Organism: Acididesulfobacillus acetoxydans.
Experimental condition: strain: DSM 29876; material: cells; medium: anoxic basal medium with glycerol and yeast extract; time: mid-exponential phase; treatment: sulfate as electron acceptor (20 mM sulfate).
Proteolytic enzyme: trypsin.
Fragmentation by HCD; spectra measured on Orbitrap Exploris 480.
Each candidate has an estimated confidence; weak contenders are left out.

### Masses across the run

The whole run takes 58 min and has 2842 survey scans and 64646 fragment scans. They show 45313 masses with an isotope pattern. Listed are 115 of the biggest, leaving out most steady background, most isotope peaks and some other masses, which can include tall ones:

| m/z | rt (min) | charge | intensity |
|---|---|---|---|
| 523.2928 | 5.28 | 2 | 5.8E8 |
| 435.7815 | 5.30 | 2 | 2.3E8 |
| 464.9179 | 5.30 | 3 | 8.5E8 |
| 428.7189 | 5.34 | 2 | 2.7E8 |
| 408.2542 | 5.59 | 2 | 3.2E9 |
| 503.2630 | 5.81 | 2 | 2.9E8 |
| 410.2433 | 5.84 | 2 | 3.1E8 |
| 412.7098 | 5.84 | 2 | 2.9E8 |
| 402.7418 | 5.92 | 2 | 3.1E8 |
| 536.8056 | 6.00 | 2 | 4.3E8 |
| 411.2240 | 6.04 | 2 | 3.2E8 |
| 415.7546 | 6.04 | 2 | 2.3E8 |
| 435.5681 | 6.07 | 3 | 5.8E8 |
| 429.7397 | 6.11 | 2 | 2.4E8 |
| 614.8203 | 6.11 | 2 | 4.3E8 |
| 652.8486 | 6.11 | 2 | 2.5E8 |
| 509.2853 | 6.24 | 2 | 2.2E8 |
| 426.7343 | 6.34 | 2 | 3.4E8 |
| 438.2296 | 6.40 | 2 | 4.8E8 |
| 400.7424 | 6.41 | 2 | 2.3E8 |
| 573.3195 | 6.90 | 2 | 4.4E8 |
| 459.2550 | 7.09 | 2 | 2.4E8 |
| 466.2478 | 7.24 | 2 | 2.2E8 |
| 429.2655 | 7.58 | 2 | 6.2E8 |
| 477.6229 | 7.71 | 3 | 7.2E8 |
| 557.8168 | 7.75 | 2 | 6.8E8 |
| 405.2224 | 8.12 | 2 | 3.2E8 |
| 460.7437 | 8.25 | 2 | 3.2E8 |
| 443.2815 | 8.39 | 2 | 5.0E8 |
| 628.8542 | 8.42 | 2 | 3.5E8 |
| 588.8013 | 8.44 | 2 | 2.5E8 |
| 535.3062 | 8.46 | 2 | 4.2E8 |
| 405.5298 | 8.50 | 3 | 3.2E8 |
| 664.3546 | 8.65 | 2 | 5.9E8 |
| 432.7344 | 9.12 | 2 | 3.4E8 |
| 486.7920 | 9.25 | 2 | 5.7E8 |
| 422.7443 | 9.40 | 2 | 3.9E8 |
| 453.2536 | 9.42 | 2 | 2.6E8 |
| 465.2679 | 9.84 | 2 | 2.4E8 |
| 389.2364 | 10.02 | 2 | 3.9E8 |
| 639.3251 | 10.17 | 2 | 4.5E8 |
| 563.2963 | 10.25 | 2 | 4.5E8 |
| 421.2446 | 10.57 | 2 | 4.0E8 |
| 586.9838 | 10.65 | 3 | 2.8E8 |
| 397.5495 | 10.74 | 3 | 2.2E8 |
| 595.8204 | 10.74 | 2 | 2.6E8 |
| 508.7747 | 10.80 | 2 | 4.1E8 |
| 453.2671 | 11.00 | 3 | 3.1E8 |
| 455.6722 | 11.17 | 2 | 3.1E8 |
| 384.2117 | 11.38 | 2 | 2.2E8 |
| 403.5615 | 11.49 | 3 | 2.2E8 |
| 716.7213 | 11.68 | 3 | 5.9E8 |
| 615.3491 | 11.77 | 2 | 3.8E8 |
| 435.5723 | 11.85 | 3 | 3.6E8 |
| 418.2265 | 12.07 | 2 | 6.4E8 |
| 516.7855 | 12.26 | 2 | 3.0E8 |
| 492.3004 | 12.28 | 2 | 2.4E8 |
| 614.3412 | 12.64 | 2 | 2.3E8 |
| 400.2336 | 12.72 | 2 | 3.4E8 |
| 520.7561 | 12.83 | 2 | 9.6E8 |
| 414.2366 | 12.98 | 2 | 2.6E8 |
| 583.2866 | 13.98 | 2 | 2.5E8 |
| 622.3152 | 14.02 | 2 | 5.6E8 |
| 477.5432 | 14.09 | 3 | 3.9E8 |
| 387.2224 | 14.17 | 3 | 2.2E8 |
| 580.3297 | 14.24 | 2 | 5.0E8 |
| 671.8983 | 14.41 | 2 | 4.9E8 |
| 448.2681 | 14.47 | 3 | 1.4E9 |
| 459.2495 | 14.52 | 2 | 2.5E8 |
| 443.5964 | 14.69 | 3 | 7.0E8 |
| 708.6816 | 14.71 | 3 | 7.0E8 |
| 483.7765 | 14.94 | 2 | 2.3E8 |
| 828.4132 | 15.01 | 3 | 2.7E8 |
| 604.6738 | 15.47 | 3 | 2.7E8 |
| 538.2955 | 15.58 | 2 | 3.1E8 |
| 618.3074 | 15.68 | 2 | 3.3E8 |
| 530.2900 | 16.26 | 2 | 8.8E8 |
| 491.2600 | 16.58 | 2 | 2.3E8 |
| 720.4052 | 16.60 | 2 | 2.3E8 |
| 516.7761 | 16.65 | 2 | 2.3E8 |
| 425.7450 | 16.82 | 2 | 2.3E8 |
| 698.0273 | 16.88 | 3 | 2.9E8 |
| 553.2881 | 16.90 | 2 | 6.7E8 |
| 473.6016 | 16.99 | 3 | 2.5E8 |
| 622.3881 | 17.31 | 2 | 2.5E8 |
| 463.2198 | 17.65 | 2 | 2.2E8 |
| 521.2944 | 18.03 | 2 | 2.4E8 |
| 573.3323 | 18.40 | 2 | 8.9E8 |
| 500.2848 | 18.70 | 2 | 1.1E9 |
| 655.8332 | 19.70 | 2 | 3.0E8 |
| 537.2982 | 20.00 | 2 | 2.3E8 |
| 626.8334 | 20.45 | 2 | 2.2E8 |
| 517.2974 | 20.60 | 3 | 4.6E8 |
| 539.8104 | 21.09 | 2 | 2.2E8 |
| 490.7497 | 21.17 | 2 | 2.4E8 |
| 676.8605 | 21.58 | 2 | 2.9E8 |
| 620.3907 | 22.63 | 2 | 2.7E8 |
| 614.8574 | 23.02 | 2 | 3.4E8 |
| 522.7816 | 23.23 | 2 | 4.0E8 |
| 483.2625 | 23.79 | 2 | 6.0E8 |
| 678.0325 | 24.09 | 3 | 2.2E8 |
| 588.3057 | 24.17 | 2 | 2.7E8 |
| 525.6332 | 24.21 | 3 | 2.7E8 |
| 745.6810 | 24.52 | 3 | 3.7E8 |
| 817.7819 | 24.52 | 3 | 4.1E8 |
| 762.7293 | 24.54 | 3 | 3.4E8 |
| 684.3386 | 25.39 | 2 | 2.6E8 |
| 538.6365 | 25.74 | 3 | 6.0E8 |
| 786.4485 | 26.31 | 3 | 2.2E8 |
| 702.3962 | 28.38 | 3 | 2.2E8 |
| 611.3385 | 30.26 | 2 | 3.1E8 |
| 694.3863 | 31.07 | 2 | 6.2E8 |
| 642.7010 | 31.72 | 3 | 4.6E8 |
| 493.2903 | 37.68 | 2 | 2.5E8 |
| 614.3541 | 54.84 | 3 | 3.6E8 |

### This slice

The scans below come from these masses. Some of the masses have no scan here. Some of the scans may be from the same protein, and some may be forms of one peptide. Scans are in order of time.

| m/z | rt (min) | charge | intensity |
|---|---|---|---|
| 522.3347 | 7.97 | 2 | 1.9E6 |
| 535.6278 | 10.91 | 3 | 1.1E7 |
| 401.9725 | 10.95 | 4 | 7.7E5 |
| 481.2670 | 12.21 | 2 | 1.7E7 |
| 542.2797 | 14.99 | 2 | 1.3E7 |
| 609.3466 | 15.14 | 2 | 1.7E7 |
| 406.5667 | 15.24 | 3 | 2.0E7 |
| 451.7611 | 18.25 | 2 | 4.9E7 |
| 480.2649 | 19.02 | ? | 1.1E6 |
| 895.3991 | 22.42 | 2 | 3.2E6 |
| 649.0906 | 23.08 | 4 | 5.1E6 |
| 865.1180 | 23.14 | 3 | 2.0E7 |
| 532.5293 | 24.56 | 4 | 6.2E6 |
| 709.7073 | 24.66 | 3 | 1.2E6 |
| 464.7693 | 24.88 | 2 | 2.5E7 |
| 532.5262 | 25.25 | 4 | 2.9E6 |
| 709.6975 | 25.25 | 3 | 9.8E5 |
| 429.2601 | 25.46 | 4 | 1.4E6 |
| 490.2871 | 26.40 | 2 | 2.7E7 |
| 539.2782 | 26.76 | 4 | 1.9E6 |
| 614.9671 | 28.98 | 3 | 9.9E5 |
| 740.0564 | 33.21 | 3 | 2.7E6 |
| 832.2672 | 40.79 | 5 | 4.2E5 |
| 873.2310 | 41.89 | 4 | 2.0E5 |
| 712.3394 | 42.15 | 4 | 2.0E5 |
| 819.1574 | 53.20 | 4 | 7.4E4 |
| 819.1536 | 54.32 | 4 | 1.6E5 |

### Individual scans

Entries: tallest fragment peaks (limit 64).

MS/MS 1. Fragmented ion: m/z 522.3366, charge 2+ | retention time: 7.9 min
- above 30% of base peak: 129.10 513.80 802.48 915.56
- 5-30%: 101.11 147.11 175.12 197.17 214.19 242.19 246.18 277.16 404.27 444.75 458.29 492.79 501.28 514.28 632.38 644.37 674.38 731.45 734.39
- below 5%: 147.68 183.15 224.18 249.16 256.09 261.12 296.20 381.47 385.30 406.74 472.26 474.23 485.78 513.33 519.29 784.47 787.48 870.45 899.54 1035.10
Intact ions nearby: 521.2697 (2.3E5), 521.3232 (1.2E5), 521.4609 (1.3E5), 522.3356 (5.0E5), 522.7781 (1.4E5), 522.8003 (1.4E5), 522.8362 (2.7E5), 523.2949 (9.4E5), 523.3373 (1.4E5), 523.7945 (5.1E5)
Annotation: 101.11 a1 | 129.10 y1-H2O | 147.11 y1 | 214.19 a2 | 224.18 b2-H2O | 242.19 b2 | 296.20 b3-NH3 | 404.27 y3 | 458.29 y8(2+) | 501.28 y4-H2O | 513.33 prec-H2O(2+) | 519.29 y4 | 632.38 y5 | 731.45 y6 | 784.47 y7-H2O | 802.48 y7 | 915.56 y8
Proposed sequence: KIAVLDRTK
ID confidence: high
Source protein: Pyruvate:ferredoxin oxidoreductase (DEACI_1060, A0A8S0XVN2)

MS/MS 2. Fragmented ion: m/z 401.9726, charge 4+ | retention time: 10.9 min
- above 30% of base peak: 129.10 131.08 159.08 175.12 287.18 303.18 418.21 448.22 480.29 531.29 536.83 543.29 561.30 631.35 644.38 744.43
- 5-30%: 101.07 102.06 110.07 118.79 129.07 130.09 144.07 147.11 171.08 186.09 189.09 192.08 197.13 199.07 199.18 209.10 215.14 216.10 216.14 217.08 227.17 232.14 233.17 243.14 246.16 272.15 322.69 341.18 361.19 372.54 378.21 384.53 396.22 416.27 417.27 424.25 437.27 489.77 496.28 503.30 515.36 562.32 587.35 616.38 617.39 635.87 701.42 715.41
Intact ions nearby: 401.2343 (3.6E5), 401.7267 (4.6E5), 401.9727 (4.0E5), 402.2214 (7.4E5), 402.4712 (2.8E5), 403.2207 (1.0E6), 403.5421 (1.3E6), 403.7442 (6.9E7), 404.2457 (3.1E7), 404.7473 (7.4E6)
Annotation: 101.07 imm. Q | 102.06 imm. E | 175.12 y1 | 189.09 a2 | 199.07 b2-H2O | 217.08 b2 | 246.16 y2 | 322.69 y11(4+) | 480.29 y8(2+) | 503.30 y4 | 536.83 y9(2+) | 587.35 y10(2+) | 631.35 y5 | 635.87 y11-NH3(2+) | 644.38 y11(2+)
Proposed sequence: TDTNTLSKIQEKAR
ID confidence: high
Source protein: 4Fe-4S ferredoxin-type, iron-sulphur binding domain protein (DEACI_4125, A0A8S0WIF5)

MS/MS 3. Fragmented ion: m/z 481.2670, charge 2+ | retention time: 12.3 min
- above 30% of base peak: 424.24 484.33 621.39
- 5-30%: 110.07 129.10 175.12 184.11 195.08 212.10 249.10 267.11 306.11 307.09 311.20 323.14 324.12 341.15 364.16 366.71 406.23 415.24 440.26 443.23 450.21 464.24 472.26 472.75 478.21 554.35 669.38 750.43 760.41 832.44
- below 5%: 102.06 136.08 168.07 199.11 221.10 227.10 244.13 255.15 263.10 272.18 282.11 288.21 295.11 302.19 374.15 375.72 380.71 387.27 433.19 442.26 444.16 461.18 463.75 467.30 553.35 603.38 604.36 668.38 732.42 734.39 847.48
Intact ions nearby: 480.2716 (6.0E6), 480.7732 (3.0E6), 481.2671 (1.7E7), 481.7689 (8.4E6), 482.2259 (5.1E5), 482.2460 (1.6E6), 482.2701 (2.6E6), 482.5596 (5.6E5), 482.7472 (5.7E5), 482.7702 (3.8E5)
Annotation: 102.06 imm. E | 110.07 imm. H | 175.12 y1 | 184.11 a2 | 195.08 b2-NH3 | 199.11 int(PE-CO) | 212.10 b2 | 227.10 int(PE) | 249.10 int(EH-H2O) | 267.11 int(EH) | 288.21 y2 | 311.20 y5(2+) | 323.14 b3-H2O | 324.12 b3-NH3 | 341.15 b3 | 364.16 int(PEH) | 366.71 y6-H2O(2+) | 375.72 y6(2+) | 387.27 y3 | 415.24 y7-H2O(2+) | 424.24 y7(2+) | 450.21 a4 | 461.18 b4-NH3 | 467.30 y4-NH3 | 472.26 prec-H2O(2+) | 472.75 prec-NH3(2+) | 478.21 b4 | 484.33 y4 | 604.36 y5-NH3 | 621.39 y5 | 732.42 y6-H2O | 750.43 y6 | 847.48 y7
Proposed sequence: NPEHPVLR
ID confidence: high
Source protein: Pyruvate:ferredoxin oxidoreductase (DEACI_1060, A0A8S0XVN2)

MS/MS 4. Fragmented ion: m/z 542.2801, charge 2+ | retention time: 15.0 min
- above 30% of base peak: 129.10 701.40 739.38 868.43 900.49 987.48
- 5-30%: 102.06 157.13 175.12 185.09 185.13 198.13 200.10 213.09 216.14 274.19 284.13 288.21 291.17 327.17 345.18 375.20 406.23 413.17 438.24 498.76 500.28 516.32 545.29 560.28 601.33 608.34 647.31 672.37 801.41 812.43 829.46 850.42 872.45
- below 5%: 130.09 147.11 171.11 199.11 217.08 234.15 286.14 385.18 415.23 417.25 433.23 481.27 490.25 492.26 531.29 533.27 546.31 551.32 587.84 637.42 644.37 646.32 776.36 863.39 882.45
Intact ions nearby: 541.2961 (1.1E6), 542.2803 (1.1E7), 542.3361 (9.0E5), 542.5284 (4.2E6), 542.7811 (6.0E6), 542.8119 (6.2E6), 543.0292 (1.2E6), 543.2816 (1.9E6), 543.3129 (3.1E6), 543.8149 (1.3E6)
Annotation: 102.06 imm. E | 129.10 y1-H2O | 130.09 y1-NH3 | 147.11 y1 | 198.13 b2-H2O | 199.11 b2-NH3 | 216.14 b2 | 234.15 y2 | 291.17 y3 | 327.17 b3-H2O | 345.18 b3 | 438.24 y4 | 490.25 y9-NH3(2+) | 498.76 y9(2+) | 533.27 prec-H2O(2+) | 551.32 y5 | 608.34 y6 | 646.32 b6 | 739.38 y7 | 776.36 b7-NH3 | 850.42 b8 | 868.43 y8
Proposed sequence: SKEMGIFGSK
ID confidence: high
Source protein: Macro domain protein (DEACI_0411, A0A8S0Y1V8)
Probably co-isolated: ALAQGQVELR, charge 2, m/z 542.81; its peaks: 175.12 y1 | 185.13 b2 | 288.21 y2 | 417.25 y3 | 516.32 y4 | 701.40 y6 | 829.46 y7 | 900.49 y8

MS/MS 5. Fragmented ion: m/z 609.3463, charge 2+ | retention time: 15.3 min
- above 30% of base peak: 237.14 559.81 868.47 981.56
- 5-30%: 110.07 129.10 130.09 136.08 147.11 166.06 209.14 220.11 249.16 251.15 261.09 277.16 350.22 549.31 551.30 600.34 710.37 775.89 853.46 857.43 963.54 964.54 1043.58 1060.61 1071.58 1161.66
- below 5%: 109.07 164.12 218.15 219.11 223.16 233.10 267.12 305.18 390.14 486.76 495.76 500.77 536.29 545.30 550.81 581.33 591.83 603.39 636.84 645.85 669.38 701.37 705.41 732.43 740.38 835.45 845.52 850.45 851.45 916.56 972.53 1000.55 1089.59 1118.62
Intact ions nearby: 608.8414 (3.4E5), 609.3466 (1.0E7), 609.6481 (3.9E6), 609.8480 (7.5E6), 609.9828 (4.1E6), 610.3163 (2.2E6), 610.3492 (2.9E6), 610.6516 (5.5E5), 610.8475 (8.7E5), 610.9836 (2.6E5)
Annotation: 110.07 imm. H | 129.10 y1-H2O | 130.09 y1-NH3 | 136.08 imm. Y | 147.11 y1 | 209.14 a2 | 218.15 y2 | 223.16 int(HL-CO) | 237.14 b2 | 251.15 int(HL) | 305.18 y3 | 350.22 b3 | 500.77 b8(2+) | 536.29 b9(2+) | 549.31 y5 | 550.81 y9-H2O(2+) | 551.30 y9-NH3(2+) | 559.81 y9(2+) | 600.34 prec-H2O(2+) | 669.38 b5 | 705.41 y6 | 850.45 y7-H2O | 851.45 y7-NH3 | 868.47 y7 | 963.54 y8-H2O | 964.54 y8-NH3 | 981.56 y8 | 1043.58 a9 | 1071.58 b9 | 1118.62 y9
Proposed sequence: VHLYRPFSAK
ID confidence: high
Source protein: Pyruvate:ferredoxin oxidoreductase (DEACI_1060, A0A8S0XVN2)
Probably co-isolated: IYMEETGSALEEAKKK, charge 3, m/z 609.65; its peaks: 277.16 b2 | 732.43 y6 | 845.52 y7 | 916.56 y8 | 1060.61 y10

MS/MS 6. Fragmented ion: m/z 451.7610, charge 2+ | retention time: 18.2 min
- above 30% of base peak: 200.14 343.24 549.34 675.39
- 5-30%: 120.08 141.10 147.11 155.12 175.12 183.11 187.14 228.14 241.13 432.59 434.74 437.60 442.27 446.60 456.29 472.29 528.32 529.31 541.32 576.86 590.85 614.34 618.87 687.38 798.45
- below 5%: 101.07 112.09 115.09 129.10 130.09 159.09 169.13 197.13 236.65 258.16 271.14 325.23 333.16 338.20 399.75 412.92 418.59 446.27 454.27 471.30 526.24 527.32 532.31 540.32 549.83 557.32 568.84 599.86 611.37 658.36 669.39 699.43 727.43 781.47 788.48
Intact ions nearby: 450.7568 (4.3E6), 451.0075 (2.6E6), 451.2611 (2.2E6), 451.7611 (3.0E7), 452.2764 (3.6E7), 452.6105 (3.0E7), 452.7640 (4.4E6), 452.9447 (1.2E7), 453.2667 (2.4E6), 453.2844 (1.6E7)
Annotation: 101.07 imm. Q | 120.08 imm. F | 129.10 y1-H2O | 130.09 y1-NH3 | 147.11 y1 | 169.13 int(PV-CO) | 197.13 int(PV) | 200.14 a2 | 228.14 b2 | 325.23 y3-H2O | 333.16 int(FGQ) | 338.20 y6(2+) | 343.24 y3 | 454.27 y4-NH3 | 471.30 y4 | 528.32 y5 | 658.36 y6-NH3 | 675.39 y6 | 788.48 y7
Proposed sequence: NIFGQPVK
ID confidence: high
Source protein: Pyruvate:ferredoxin oxidoreductase (DEACI_1060, A0A8S0XVN2)
Probably co-isolated: TRWLGIRPTVR, charge 3, m/z 452.28; its peaks: 175.12 y1 | 258.16 b2 | 472.29 y4 | 557.32 b4 | 614.34 b5 | 727.43 b6

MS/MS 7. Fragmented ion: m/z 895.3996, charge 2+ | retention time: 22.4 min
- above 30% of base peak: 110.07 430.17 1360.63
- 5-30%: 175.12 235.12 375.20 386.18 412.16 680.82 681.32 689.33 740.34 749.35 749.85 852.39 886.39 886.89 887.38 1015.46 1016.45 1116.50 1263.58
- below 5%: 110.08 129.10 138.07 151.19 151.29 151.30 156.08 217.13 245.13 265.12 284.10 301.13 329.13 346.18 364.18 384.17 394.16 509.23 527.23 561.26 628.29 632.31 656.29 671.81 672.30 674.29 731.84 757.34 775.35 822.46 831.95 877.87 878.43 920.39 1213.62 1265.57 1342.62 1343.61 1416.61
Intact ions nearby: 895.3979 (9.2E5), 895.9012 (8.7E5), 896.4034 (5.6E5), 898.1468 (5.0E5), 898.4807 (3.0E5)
Annotation: 110.07 imm. H | 175.12 y1 | 217.13 int(PF-CO) | 235.12 int(HP) | 245.13 int(PF) | 265.12 a2 | 301.13 int(YH) | 346.18 int(PFT) | 375.20 y3 | 412.16 b3-H2O | 430.17 b3 | 527.23 b4 | 561.26 y5 | 632.31 y6 | 656.29 b5-H2O | 671.81 y12-H2O(2+) | 672.30 y7-NH3 | 674.29 b5 | 680.82 y12(2+) | 681.32 y12(2+) isotope | 689.33 y7 | 740.34 y13-H2O(2+) | 749.35 y13(2+) | 749.85 y13(2+) isotope | 757.34 b6-H2O | 775.35 b6 | 852.39 y8 | 886.39 prec-H2O(2+) | 886.89 prec-NH3(2+) | 920.39 b7-H2O | 1015.46 y9 | 1116.50 y10 | 1263.58 y11 | 1342.62 y12-H2O | 1343.61 y12-NH3 | 1360.63 y12
Proposed sequence: EYHPFTYYGAADAER
ID confidence: high
Source protein: Pyruvate:ferredoxin oxidoreductase (DEACI_1060, A0A8S0XVN2)

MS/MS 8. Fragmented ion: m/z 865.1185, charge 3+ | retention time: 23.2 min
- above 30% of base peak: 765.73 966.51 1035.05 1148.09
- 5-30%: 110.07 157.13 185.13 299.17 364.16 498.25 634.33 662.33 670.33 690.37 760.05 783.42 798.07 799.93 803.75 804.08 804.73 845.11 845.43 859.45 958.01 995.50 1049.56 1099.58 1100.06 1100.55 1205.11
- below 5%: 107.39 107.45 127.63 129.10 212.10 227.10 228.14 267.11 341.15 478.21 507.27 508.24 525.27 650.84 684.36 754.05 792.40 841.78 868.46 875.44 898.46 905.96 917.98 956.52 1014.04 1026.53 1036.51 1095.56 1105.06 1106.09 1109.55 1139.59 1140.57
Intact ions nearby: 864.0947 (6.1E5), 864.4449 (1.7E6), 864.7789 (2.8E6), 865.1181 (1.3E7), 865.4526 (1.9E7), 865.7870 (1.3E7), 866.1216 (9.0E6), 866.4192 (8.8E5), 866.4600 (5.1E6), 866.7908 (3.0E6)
Annotation: 110.07 imm. H | 157.13 a2 | 185.13 b2 | 212.10 int(NP) | 227.10 int(PE) | 228.14 int(LN) | 267.11 int(EH) | 299.17 b3 | 341.15 int(NPE) | 364.16 int(PEH) | 478.21 int(NPEH) | 498.25 y8(2+) | 507.27 y4 | 508.24 b5-NH3 | 525.27 b5 | 634.33 a6 | 662.33 b6 | 670.33 y5 | 765.73 y20(3+) | 783.42 y6 | 799.93 b15(2+) | 803.75 y21(3+) | 804.08 y21(3+) isotope | 859.45 prec-NH3(3+) | 868.46 y15(2+) | 898.46 y7 | 905.96 b17(2+) | 917.98 y16(2+) | 958.01 y17-NH3(2+) | 966.51 y17(2+) | 995.50 y8 | 1026.53 y18-NH3(2+) | 1035.05 y18(2+) | 1099.58 y19(2+) | 1109.55 y9 | 1139.59 y20-NH3(2+) | 1148.09 y20(2+) | 1205.11 y21(2+)
Proposed sequence: ALNPEHPVLRGTAQNPDIYFQGR
ID confidence: high
Source protein: Pyruvate:ferredoxin oxidoreductase (DEACI_1060, A0A8S0XVN2)

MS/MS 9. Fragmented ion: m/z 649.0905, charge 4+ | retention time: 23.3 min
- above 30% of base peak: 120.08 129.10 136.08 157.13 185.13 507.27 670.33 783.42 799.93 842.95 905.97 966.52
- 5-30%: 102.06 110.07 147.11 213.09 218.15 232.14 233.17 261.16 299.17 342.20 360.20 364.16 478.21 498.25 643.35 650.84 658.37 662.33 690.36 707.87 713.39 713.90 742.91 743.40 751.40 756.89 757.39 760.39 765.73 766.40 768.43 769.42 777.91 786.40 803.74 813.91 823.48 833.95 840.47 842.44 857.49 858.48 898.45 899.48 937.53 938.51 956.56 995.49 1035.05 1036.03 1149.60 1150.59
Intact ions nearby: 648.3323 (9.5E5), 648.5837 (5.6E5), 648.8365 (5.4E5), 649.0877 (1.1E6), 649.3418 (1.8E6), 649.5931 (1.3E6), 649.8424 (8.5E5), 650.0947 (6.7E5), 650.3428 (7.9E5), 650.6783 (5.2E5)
Same neutral mass as scan 8, at another charge and at about the same time. Shared peaks include scan 8's y6, y7, y8, y8(2+), y17(2+), y18(2+), y20(3+) and y21(3+).
Annotation: 102.06 imm. E | 110.07 imm. H | 120.08 imm. F | 136.08 imm. Y | 157.13 a2 | 185.13 b2 | 213.09 int(PD) | 232.14 y2 | 299.17 b3 | 360.20 y3 | 364.16 int(PEH) | 478.21 int(NPEH) | 498.25 y8(2+) | 507.27 y4 | 643.35 b12(2+) | 662.33 b6 | 670.33 y5 | 690.36 y18(3+) | 742.91 b14(2+) | 765.73 y20(3+) | 766.40 y6-NH3 | 783.42 y6 | 799.93 b15(2+) | 803.74 y21(3+) | 898.45 y7 | 905.97 b17(2+) | 966.52 y17(2+) | 995.49 y8 | 1035.05 y18(2+)
Proposed sequence: ALNPEHPVLRGTAQNPDIYFQGR
ID confidence: high
Source protein: Pyruvate:ferredoxin oxidoreductase (DEACI_1060, A0A8S0XVN2)

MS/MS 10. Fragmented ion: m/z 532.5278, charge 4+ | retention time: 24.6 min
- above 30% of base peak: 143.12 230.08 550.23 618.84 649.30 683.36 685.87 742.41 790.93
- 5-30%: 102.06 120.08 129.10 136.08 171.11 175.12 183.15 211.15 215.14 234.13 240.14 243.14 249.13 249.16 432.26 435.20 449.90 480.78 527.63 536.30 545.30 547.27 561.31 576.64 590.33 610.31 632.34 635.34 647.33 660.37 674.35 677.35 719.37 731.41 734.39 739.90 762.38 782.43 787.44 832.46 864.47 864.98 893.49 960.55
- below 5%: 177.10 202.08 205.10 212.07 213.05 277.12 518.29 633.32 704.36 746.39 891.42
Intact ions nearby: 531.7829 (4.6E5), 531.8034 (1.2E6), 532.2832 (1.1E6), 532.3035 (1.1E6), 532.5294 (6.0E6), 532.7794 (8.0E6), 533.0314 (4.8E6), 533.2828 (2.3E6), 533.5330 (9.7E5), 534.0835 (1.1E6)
Annotation: 102.06 imm. E | 120.08 imm. F | 129.10 y1-H2O | 136.08 imm. Y | 215.14 int(LE-CO) | 243.14 int(LE) | 249.13 int(EF-CO) | 277.12 int(EF) | 432.26 y3 | 435.20 b3 | 480.78 y8(2+) | 536.30 y9-H2O(2+) | 545.30 y9(2+) | 550.23 b4 | 561.31 y4 | 618.84 y10(2+) | 632.34 y5 | 649.30 b5 | 674.35 y11-H2O(2+) | 683.36 y11(2+) | 719.37 y6 | 734.39 a6 | 739.90 y12(2+) | 762.38 b6 | 832.46 y7 | 891.42 b7 | 960.55 y8
Proposed sequence: RYDDVLEFEKLSAEERK
ID confidence: high
Source protein: 4Fe-4S ferredoxin-type, iron-sulphur binding domain protein (DEACI_4125, A0A8S0WIF5)

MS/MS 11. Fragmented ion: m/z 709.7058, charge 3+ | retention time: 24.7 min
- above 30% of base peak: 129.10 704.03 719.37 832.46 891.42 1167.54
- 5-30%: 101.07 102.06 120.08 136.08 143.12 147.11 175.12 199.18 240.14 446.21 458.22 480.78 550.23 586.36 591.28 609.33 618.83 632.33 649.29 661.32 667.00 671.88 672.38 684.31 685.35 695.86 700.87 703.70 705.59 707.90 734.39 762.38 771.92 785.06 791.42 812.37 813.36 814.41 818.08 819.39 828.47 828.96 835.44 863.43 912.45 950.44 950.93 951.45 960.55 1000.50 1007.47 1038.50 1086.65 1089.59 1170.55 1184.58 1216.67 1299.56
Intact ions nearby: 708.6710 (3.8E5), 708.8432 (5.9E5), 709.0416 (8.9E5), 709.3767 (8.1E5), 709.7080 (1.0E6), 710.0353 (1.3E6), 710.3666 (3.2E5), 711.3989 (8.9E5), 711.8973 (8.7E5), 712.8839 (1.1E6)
Same neutral mass as scan 10, in a different charge state and at about the same time. Recurring here: scan 10's b6, b7, y5, y6, y7, y8, y8(2+) and y10(2+).
Annotation: 102.06 imm. E | 120.08 imm. F | 129.10 y1-H2O | 136.08 imm. Y | 147.11 y1 | 446.21 b7(2+) | 480.78 y8(2+) | 550.23 b4 | 618.83 y10(2+) | 632.33 y5 | 649.29 b5 | 695.86 b11-H2O(2+) | 703.70 prec-H2O(3+) | 704.03 prec-NH3(3+) | 719.37 y6 | 734.39 a6 | 762.38 b6 | 832.46 y7 | 863.43 a7 | 891.42 b7 | 960.55 y8 | 1038.50 b8 | 1089.59 y9 | 1167.54 b9
Proposed sequence: RYDDVLEFEKLSAEERK
ID confidence: fairly high
Source protein: 4Fe-4S ferredoxin-type, iron-sulphur binding domain protein (DEACI_4125, A0A8S0WIF5)
Probably co-isolated: RWDPEQVEEEKIPALGTK, charge 3, m/z 709.04; its peaks: 458.22 b3 | 586.36 y6 | 684.31 b5 | 812.37 b6

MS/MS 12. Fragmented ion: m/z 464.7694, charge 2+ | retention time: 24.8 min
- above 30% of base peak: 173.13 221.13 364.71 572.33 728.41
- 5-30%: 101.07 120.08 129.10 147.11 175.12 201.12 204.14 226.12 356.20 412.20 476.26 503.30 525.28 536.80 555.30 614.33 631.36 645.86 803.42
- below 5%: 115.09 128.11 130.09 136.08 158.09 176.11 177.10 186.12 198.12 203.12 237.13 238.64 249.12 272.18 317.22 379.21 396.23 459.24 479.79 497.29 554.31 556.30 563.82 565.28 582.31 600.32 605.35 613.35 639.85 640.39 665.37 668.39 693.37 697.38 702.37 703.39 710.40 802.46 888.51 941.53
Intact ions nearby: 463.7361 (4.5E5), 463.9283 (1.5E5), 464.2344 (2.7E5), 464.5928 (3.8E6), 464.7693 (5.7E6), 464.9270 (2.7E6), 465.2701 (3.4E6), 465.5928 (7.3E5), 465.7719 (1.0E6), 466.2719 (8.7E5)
Annotation: 101.07 imm. Q | 129.10 y1-H2O | 130.09 y1-NH3 | 147.11 y1 | 173.13 a2 | 186.12 y2-H2O | 198.12 int(PQ-CO) | 201.12 b2 | 204.14 y2 | 226.12 int(PQ) | 317.22 y3 | 356.20 y6-NH3(2+) | 364.71 y6(2+) | 412.20 int(PQW) | 503.30 y4 | 525.28 int(LPQW) | 582.31 int(PQWIG) | 614.33 y5-NH3 | 631.36 y5 | 728.41 y6
Proposed sequence: SLPQWIGK
ID confidence: high
Source protein: 4Fe-4S ferredoxin-type, iron-sulphur binding domain protein (DEACI_4125, A0A8S0WIF5)
Probably co-isolated: TFANRVNIPGFR, charge 3, m/z 464.59; its peaks: 175.12 y1 | 249.12 b2 | 379.21 y3 | 476.26 y4 | 703.39 y6 | 802.46 y7 | 803.42 b7

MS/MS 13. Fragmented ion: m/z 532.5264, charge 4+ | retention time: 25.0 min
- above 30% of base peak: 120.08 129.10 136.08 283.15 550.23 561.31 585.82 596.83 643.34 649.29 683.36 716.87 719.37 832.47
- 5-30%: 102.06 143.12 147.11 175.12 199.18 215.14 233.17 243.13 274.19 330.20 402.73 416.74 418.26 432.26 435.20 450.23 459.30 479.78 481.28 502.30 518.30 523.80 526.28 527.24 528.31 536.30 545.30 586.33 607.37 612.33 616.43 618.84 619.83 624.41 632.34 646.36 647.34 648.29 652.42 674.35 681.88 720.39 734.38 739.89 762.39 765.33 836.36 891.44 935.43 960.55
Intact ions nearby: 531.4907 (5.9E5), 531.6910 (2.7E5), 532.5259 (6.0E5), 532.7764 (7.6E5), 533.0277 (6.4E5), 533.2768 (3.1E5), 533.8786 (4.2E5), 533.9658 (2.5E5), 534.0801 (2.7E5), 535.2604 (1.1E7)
Same precursor as scan 10 and at about the same time. Recurring here: scan 10's y5, y6, y7, y8, y9(2+), y10(2+), y11(2+) and y12(2+).
Annotation: 102.06 imm. E | 120.08 imm. F | 129.10 y1-H2O | 136.08 imm. Y | 147.11 y1 | 215.14 int(LE-CO) | 243.13 int(LE) | 416.74 y7(2+) | 432.26 y3 | 435.20 b3 | 518.30 int(FEKL) | 536.30 y9-H2O(2+) | 545.30 y9(2+) | 550.23 b4 | 561.31 y4 | 618.84 y10(2+) | 632.34 y5 | 649.29 b5 | 674.35 y11-H2O(2+) | 683.36 y11(2+) | 719.37 y6 | 739.89 y12(2+) | 762.39 b6 | 832.47 y7 | 891.44 b7 | 960.55 y8
Proposed sequence: RYDDVLEFEKLSAEERK
ID confidence: high
Source protein: 4Fe-4S ferredoxin-type, iron-sulphur binding domain protein (DEACI_4125, A0A8S0WIF5)

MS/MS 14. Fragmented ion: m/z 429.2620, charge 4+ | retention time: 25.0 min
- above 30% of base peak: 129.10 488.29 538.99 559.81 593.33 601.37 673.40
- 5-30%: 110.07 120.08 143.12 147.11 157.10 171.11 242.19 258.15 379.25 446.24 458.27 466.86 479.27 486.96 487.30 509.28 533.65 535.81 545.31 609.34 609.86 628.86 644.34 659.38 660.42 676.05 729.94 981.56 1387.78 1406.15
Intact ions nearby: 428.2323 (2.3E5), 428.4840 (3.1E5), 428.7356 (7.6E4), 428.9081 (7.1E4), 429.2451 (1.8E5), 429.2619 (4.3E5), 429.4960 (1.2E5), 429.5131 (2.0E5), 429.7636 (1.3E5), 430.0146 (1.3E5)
Relative to scan 5, this peptide measures about 496.34 Da heavier. Shared peaks include that scan's y1, y8 and y9(2+).
Annotation: 110.07 imm. H | 120.08 imm. F | 129.10 a2 | 147.11 y1 | 157.10 b2 | 242.19 int(LK) | 486.96 y12(3+) | 487.30 y12(3+) isotope | 538.99 y14(3+) | 559.81 y9(2+) | 609.34 y10(2+) | 673.40 y11(2+) | 729.94 y12(2+) | 981.56 y8
Proposed sequence: VGVLKVHLYRPFSAK
ID confidence: high
Source protein: Pyruvate:ferredoxin oxidoreductase (DEACI_1060, A0A8S0XVN2)

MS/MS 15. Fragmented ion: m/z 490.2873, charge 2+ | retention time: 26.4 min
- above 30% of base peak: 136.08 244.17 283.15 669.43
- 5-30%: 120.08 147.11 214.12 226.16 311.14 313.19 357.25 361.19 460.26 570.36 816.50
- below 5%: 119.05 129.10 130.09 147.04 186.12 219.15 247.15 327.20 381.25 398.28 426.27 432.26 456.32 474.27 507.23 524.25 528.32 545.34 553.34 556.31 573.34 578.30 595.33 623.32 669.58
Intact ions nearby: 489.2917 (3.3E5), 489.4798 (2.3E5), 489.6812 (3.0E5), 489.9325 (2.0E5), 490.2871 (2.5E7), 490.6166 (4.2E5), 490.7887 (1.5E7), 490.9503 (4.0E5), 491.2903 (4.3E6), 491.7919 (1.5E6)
Annotation: 120.08 imm. F | 129.10 y1-H2O | 130.09 y1-NH3 | 136.08 imm. Y | 147.11 y1 | 186.12 int(VN-CO) | 214.12 int(VN) | 219.15 int(FV-CO) | 226.16 y2-H2O | 244.17 y2 | 247.15 int(FV) | 283.15 a2 | 311.14 b2 | 313.19 int(VNV) | 327.20 int(NVL) | 357.25 y3 | 361.19 int(FVN) | 426.27 int(VNVL) | 456.32 y4 | 460.26 int(FVNV) | 507.23 b4-NH3 | 524.25 b4 | 553.34 y5-NH3 | 570.36 y5 | 595.33 a5 | 623.32 b5 | 669.43 y6 | 816.50 y7
Proposed sequence: YFVNVLPK
ID confidence: high
Source protein: Pyruvate:ferredoxin oxidoreductase (DEACI_1060, A0A8S0XVN2)

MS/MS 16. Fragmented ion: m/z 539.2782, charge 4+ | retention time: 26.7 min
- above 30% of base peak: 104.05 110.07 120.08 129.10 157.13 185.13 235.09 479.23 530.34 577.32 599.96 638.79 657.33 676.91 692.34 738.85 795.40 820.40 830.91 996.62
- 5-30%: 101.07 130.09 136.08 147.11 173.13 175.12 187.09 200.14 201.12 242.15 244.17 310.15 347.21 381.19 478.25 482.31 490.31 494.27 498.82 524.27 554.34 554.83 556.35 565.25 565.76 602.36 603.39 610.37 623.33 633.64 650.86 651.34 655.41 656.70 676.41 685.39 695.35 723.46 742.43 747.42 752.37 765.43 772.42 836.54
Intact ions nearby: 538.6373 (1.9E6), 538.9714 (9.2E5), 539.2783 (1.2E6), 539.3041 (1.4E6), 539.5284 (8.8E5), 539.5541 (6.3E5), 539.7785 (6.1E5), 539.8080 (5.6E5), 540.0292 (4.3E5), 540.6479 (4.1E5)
Annotation: 101.07 imm. Q | 104.05 imm. M | 110.07 imm. H | 120.08 imm. F | 157.13 a2 | 173.13 int(LS-CO) | 175.12 y1 | 185.13 b2 | 201.12 int(LS) | 310.15 int(ATH) | 347.21 y3 | 381.19 int(ATHA) | 478.25 y4 | 479.23 y8(2+) | 494.27 b5 | 577.32 y5 | 599.96 y16(3+) | 633.64 y17(3+) | 638.79 y11(2+) | 657.33 y18(3+) | 692.34 y6 | 738.85 y13(2+) | 747.42 b8-H2O | 765.43 b8 | 795.40 y14(2+) | 820.40 y7 | 830.91 y15(2+)
Proposed sequence: ALATHALSIFGDHQDVMATR
ID confidence: high
Source protein: Pyruvate:ferredoxin oxidoreductase (DEACI_1060, A0A8S0XVN2)
Probably co-isolated: QLLLQPPLR, charge 2, m/z 539.35; its peaks: 242.15 b2 | 482.31 y4 | 610.37 y5 | 723.46 y6 | 836.54 y7

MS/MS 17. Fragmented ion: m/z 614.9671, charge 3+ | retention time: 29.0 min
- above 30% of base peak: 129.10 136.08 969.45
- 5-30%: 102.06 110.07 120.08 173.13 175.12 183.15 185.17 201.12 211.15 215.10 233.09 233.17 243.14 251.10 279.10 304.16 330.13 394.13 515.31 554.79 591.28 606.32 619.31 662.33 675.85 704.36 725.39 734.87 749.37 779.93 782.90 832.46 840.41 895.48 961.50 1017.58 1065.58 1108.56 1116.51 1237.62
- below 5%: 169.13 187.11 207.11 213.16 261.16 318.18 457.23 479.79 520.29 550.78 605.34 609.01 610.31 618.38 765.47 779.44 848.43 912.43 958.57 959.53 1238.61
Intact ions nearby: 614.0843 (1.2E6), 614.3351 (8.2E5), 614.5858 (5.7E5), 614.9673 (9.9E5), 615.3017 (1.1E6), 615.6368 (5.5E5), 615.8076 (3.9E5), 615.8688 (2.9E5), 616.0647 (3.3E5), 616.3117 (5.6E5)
Annotation: 102.06 imm. E | 120.08 imm. F | 136.08 imm. Y | 173.13 int(LS-CO) | 175.12 y1 | 185.17 int(VL-CO) | 187.11 int(DV-CO) | 201.12 int(LS) | 213.16 int(VL) | 215.10 int(DV) | 243.14 int(LE) | 251.10 a2 | 279.10 b2 | 304.16 y2 | 330.13 int(DDV) | 394.13 b3 | 457.23 int(DVLE) | 554.79 y9(2+) | 591.28 y5 | 610.31 y10-H2O(2+) | 619.31 y10(2+) | 675.85 y11(2+) | 704.36 y6 | 725.39 y12(2+) | 782.90 y13(2+) | 832.46 y7 | 840.41 y14(2+) | 961.50 y8 | 1108.56 y9 | 1237.62 y10
Proposed sequence: YDDVLEFEKLSAEER
ID confidence: high
Source protein: 4Fe-4S ferredoxin-type, iron-sulphur binding domain protein (DEACI_4125, A0A8S0WIF5)
Probably co-isolated: IFGYSMNIER, charge 2, m/z 615.30; its peaks: 261.16 b2 | 318.18 b3 | 662.33 y5 | 749.37 y6 | 912.43 y7 | 969.45 y8 | 1116.51 y9

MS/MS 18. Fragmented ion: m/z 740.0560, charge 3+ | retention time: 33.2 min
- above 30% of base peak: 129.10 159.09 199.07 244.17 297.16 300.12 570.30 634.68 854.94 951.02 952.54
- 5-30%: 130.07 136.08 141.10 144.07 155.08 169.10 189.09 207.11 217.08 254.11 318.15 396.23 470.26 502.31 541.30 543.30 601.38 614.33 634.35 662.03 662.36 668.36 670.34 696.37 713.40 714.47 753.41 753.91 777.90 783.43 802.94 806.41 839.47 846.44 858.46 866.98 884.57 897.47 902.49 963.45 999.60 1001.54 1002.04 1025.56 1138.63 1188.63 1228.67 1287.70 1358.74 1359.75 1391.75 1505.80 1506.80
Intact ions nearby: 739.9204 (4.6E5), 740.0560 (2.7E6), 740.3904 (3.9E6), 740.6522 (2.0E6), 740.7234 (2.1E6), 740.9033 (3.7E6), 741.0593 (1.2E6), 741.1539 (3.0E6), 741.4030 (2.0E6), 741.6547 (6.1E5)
Annotation: 129.10 y1-H2O | 136.08 imm. Y | 189.09 a2 | 199.07 b2-H2O | 217.08 b2 | 244.17 y2 | 297.16 int(PAQ) | 300.12 b3-H2O | 396.23 int(PAQV) | 470.26 y4 | 541.30 y5 | 543.30 int(PAQVF) | 614.33 int(PAQVFA) | 634.35 y17(3+) | 634.68 y17(3+) isotope | 670.34 y6 | 753.41 y13(2+) | 753.91 y13(2+) isotope | 783.43 y7 | 802.94 y14(2+) | 858.46 y15-NH3(2+) | 866.98 y15(2+) | 897.47 y8 | 902.49 y16(2+) | 951.02 y17(2+) | 1001.54 y18(2+) | 1002.04 y18(2+) isotope | 1025.56 y9 | 1188.63 y10 | 1287.70 y11 | 1358.74 y12 | 1359.75 y12 isotope | 1505.80 y13 | 1506.80 y13 isotope
Proposed sequence: DTTPAQVFAVYKNLEAPEPK
ID confidence: high
Source protein: Pyruvate:ferredoxin oxidoreductase (DEACI_1060, A0A8S0XVN2)
Probably co-isolated: IKGTNPDLIWLPGYYNDDGLIVKQAR, charge 4, m/z 740.65; its peaks: 502.31 y4 | 601.38 y5 | 839.47 b8 | 884.57 y8 | 999.60 y9 | 1138.63 b10 | 1228.67 y11

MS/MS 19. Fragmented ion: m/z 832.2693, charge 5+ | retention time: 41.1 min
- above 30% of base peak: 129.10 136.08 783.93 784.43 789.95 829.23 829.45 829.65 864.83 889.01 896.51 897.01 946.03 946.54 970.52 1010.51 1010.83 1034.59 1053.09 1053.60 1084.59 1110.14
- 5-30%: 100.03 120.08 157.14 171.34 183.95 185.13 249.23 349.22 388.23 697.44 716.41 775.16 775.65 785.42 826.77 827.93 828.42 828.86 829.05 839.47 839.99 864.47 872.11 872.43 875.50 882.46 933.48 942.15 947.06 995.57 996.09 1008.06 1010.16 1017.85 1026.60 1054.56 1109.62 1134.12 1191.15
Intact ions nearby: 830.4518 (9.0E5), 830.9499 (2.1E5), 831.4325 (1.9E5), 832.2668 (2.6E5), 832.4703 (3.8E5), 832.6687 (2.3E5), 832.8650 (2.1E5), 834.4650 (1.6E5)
Annotation: 120.08 imm. F | 136.08 imm. Y | 157.14 a2 | 185.13 b2 | 349.22 y7(2+) | 388.23 y4 | 697.44 y7 | 716.41 y13(2+) | 783.93 b15(2+) | 784.43 b15(2+) isotope | 789.95 y14(2+) | 828.86 prec-NH3(5+) | 829.05 prec-NH3(5+) isotope | 839.47 y15(2+) | 864.47 y23(3+) | 889.01 b17(2+) | 896.51 y16(2+) | 897.01 y16(2+) isotope | 946.03 y17(2+) | 946.54 y17(2+) isotope | 970.52 b18(2+) | 995.57 y18(2+) | 1026.60 b9 | 1053.09 y19(2+) | 1084.59 b20(2+) | 1109.62 y20(2+) | 1134.12 b21(2+) | 1191.15 y21(2+)
Proposed sequence: IAVLDRTKEPGSLGEPLYLDVVNVFYGRETKPVIVGGR
ID confidence: fairly high
Source protein: Pyruvate:ferredoxin oxidoreductase (DEACI_1060, A0A8S0XVN2)

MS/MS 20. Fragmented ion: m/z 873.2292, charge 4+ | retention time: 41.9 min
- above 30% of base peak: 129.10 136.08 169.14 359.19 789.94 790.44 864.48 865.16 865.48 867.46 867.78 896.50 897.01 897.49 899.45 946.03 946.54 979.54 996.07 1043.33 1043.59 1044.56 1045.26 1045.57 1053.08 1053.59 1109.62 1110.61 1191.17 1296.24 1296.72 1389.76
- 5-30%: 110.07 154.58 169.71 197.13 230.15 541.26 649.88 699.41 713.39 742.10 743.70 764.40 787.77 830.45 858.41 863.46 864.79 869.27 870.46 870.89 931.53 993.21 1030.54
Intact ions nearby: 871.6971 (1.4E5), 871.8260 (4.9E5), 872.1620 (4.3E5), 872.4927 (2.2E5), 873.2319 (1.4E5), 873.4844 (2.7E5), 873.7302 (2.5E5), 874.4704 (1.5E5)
Against scan 19, the neutral mass is about 667.42 Da lighter. Shared peaks include that scan's y14(2+), y16(2+), y17(2+), y19(2+), y20(2+), y21(2+) and y23(3+).
Annotation: 136.08 imm. Y | 230.15 b2 | 359.19 b3 | 541.26 int(PGSLGE) | 713.39 b7 | 789.94 y14(2+) | 790.44 y14(2+) isotope | 864.48 y23(3+) | 896.50 y16(2+) | 899.45 b9 | 946.03 y17(2+) | 993.21 y27(3+) | 1044.56 y29(3+) | 1053.08 y19(2+) | 1109.62 y20(2+) | 1191.17 y21(2+) | 1296.24 y23(2+)
Proposed sequence: TKEPGSLGEPLYLDVVNVFYGRETKPVIVGGR
ID confidence: fairly high
Source protein: Pyruvate:ferredoxin oxidoreductase (DEACI_1060, A0A8S0XVN2)

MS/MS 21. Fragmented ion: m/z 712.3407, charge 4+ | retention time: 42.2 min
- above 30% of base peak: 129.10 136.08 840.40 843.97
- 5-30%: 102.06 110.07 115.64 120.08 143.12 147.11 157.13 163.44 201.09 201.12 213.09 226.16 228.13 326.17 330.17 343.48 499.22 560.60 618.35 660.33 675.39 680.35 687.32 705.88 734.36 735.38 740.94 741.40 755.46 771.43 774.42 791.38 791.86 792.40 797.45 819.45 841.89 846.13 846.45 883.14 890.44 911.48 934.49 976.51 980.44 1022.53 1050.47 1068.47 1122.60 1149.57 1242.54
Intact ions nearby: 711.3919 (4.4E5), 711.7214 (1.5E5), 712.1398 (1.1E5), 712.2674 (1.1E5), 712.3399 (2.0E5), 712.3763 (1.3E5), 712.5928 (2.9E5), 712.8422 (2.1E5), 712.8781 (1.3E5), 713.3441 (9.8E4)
Annotation: 102.06 a1 | 110.07 imm. H | 120.08 imm. F | 129.10 y1-H2O | 136.08 imm. Y | 147.11 y1 | 201.09 b2 | 326.17 int(PDL) | 499.22 b8(2+) | 560.60 y13(3+) | 660.33 y16(3+) | 687.32 b6-H2O | 734.36 y11(2+) | 791.86 y12(2+) | 840.40 y13(2+) | 1050.47 b9-H2O | 1068.47 b9
Proposed sequence: EASNRFYEAVPDLVEHYMQEYQK
ID confidence: fairly high
Source protein: Pyruvate:ferredoxin oxidoreductase (DEACI_1060, A0A8S0XVN2)

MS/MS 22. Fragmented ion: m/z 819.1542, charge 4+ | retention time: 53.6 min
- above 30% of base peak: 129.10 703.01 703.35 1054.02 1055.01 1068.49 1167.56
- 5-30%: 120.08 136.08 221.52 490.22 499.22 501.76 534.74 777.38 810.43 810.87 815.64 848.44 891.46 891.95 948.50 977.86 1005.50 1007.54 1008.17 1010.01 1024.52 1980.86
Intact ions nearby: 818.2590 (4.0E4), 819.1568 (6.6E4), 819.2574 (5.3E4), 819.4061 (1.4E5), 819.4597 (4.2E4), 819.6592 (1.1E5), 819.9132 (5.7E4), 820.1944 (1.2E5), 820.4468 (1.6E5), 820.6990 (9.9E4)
Compared with scan 21, this peptide measures about 427.25 Da heavier. Recurring here: that scan's b8(2+) and b9. Shifted by that mass, divided by the ion's charge: scan 21's y12(2+) to 1005.50 (y16(2+) here), y13(2+) to 1054.02 (y17(2+) here), y13(3+) to 703.01 (y17(3+) here).
Annotation: 120.08 imm. F | 136.08 imm. Y | 490.22 b8-H2O(2+) | 499.22 b8(2+) | 534.74 b9(2+) | 703.01 y17(3+) | 703.35 y17(3+) isotope | 777.38 y12(2+) | 1005.50 y16(2+) | 1054.02 y17(2+) | 1068.49 b9 | 1167.56 b10
Proposed sequence: EASNRFYEAVPDLVEHYMQEYQKLTGR
ID confidence: low
Source protein: Pyruvate:ferredoxin oxidoreductase (DEACI_1060, A0A8S0XVN2), if the peptide is right

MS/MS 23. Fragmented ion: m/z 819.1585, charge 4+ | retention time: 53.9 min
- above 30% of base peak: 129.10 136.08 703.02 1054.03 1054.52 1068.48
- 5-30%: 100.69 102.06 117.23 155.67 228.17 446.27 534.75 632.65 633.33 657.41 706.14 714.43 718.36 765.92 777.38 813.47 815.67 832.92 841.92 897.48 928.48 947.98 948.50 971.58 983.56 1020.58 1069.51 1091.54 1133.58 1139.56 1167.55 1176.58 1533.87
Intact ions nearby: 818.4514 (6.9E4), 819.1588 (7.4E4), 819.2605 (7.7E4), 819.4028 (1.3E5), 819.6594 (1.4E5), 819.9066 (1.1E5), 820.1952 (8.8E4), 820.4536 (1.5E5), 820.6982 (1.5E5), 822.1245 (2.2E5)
Relative to scan 21, this peptide measures about 427.27 Da heavier. Recurring here: that scan's b9. Moved by the same mass, divided by the ion's charge: scan 21's y11(2+) to 947.98 (y15(2+) here), y13(2+) to 1054.03 (y17(2+) here), y13(3+) to 703.02 (y17(3+) here).
Annotation: 102.06 a1 | 136.08 imm. Y | 446.27 y4 | 534.75 b9(2+) | 703.02 y17(3+) | 777.38 y12(2+) | 841.92 y13(2+) | 947.98 y15(2+) | 1054.03 y17(2+) | 1054.52 y17(2+) isotope | 1068.48 b9 | 1139.56 a10 | 1167.55 b10
Proposed sequence: EASNRFYEAVPDLVEHYMQEYQKLTGR
ID confidence: low
Source protein: Pyruvate:ferredoxin oxidoreductase (DEACI_1060, A0A8S0XVN2), if the peptide is right

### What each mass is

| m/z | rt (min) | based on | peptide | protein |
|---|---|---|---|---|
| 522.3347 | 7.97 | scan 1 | KIAVLDRTK | Pyruvate:ferredoxin oxidoreductase (A0A8S0XVN2) |
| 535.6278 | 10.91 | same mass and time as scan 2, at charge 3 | TDTNTLSKIQEKAR | 4Fe-4S ferredoxin-type, iron-sulphur binding domain protein (A0A8S0WIF5) |
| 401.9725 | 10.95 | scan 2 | TDTNTLSKIQEKAR | 4Fe-4S ferredoxin-type, iron-sulphur binding domain protein (A0A8S0WIF5) |
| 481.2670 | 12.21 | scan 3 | NPEHPVLR | Pyruvate:ferredoxin oxidoreductase (A0A8S0XVN2) |
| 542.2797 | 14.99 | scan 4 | SKEMGIFGSK | Macro domain protein (A0A8S0Y1V8) |
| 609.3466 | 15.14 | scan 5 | VHLYRPFSAK | Pyruvate:ferredoxin oxidoreductase (A0A8S0XVN2) |
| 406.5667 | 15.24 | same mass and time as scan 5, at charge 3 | VHLYRPFSAK | Pyruvate:ferredoxin oxidoreductase (A0A8S0XVN2) |
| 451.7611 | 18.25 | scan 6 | NIFGQPVK | Pyruvate:ferredoxin oxidoreductase (A0A8S0XVN2) |
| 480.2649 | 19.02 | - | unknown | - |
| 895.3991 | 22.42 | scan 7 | EYHPFTYYGAADAER | Pyruvate:ferredoxin oxidoreductase (A0A8S0XVN2) |
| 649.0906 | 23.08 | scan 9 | ALNPEHPVLRGTAQNPDIYFQGR | Pyruvate:ferredoxin oxidoreductase (A0A8S0XVN2) |
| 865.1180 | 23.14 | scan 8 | ALNPEHPVLRGTAQNPDIYFQGR | Pyruvate:ferredoxin oxidoreductase (A0A8S0XVN2) |
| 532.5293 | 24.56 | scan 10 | RYDDVLEFEKLSAEERK | 4Fe-4S ferredoxin-type, iron-sulphur binding domain protein (A0A8S0WIF5) |
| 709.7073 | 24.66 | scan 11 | RYDDVLEFEKLSAEERK | 4Fe-4S ferredoxin-type, iron-sulphur binding domain protein (A0A8S0WIF5) |
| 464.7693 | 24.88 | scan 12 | SLPQWIGK | 4Fe-4S ferredoxin-type, iron-sulphur binding domain protein (A0A8S0WIF5) |
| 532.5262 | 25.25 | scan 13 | RYDDVLEFEKLSAEERK | 4Fe-4S ferredoxin-type, iron-sulphur binding domain protein (A0A8S0WIF5) |
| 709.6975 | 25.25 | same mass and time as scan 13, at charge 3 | RYDDVLEFEKLSAEERK | 4Fe-4S ferredoxin-type, iron-sulphur binding domain protein (A0A8S0WIF5) |
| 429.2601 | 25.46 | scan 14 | VGVLKVHLYRPFSAK | Pyruvate:ferredoxin oxidoreductase (A0A8S0XVN2) |
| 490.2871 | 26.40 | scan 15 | YFVNVLPK | Pyruvate:ferredoxin oxidoreductase (A0A8S0XVN2) |
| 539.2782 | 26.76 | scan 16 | ALATHALSIFGDHQDVMATR | Pyruvate:ferredoxin oxidoreductase (A0A8S0XVN2) |
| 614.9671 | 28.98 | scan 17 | YDDVLEFEKLSAEER | 4Fe-4S ferredoxin-type, iron-sulphur binding domain protein (A0A8S0WIF5) |
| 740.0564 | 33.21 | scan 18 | DTTPAQVFAVYKNLEAPEPK | Pyruvate:ferredoxin oxidoreductase (A0A8S0XVN2) |
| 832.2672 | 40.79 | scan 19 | IAVLDRTKEPGSLGEPLYLDVVNVFYGRETKPVIVGGR | Pyruvate:ferredoxin oxidoreductase (A0A8S0XVN2) |
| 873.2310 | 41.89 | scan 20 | TKEPGSLGEPLYLDVVNVFYGRETKPVIVGGR | Pyruvate:ferredoxin oxidoreductase (A0A8S0XVN2) |
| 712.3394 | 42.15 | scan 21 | EASNRFYEAVPDLVEHYMQEYQK | Pyruvate:ferredoxin oxidoreductase (A0A8S0XVN2) |
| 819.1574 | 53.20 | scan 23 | EASNRFYEAVPDLVEHYMQEYQKLTGR (uncertain) | Pyruvate:ferredoxin oxidoreductase (A0A8S0XVN2), if the peptide is right |
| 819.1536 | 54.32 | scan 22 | EASNRFYEAVPDLVEHYMQEYQKLTGR (uncertain) | Pyruvate:ferredoxin oxidoreductase (A0A8S0XVN2), if the peptide is right |

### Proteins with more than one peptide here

- Scans 1, 3, 5, 6, 7, 8, 9, 14, 15, 16, 18, 19, 20 and 21: 13 peptides of Pyruvate:ferredoxin oxidoreductase (DEACI_1060, A0A8S0XVN2). These scans cover residues 50-57, 115-134, 207-252, 257-271, 297-319, 323-361 and 368-387 of its 1178 residues. Scans 22 and 23 may belong here too.
- Scans 2, 10, 11, 12, 13 and 17: 4 peptides of 4Fe-4S ferredoxin-type, iron-sulphur binding domain protein (DEACI_4125, A0A8S0WIF5). These scans cover residues 2-15, 143-159 and 192-199 of its 285 residues.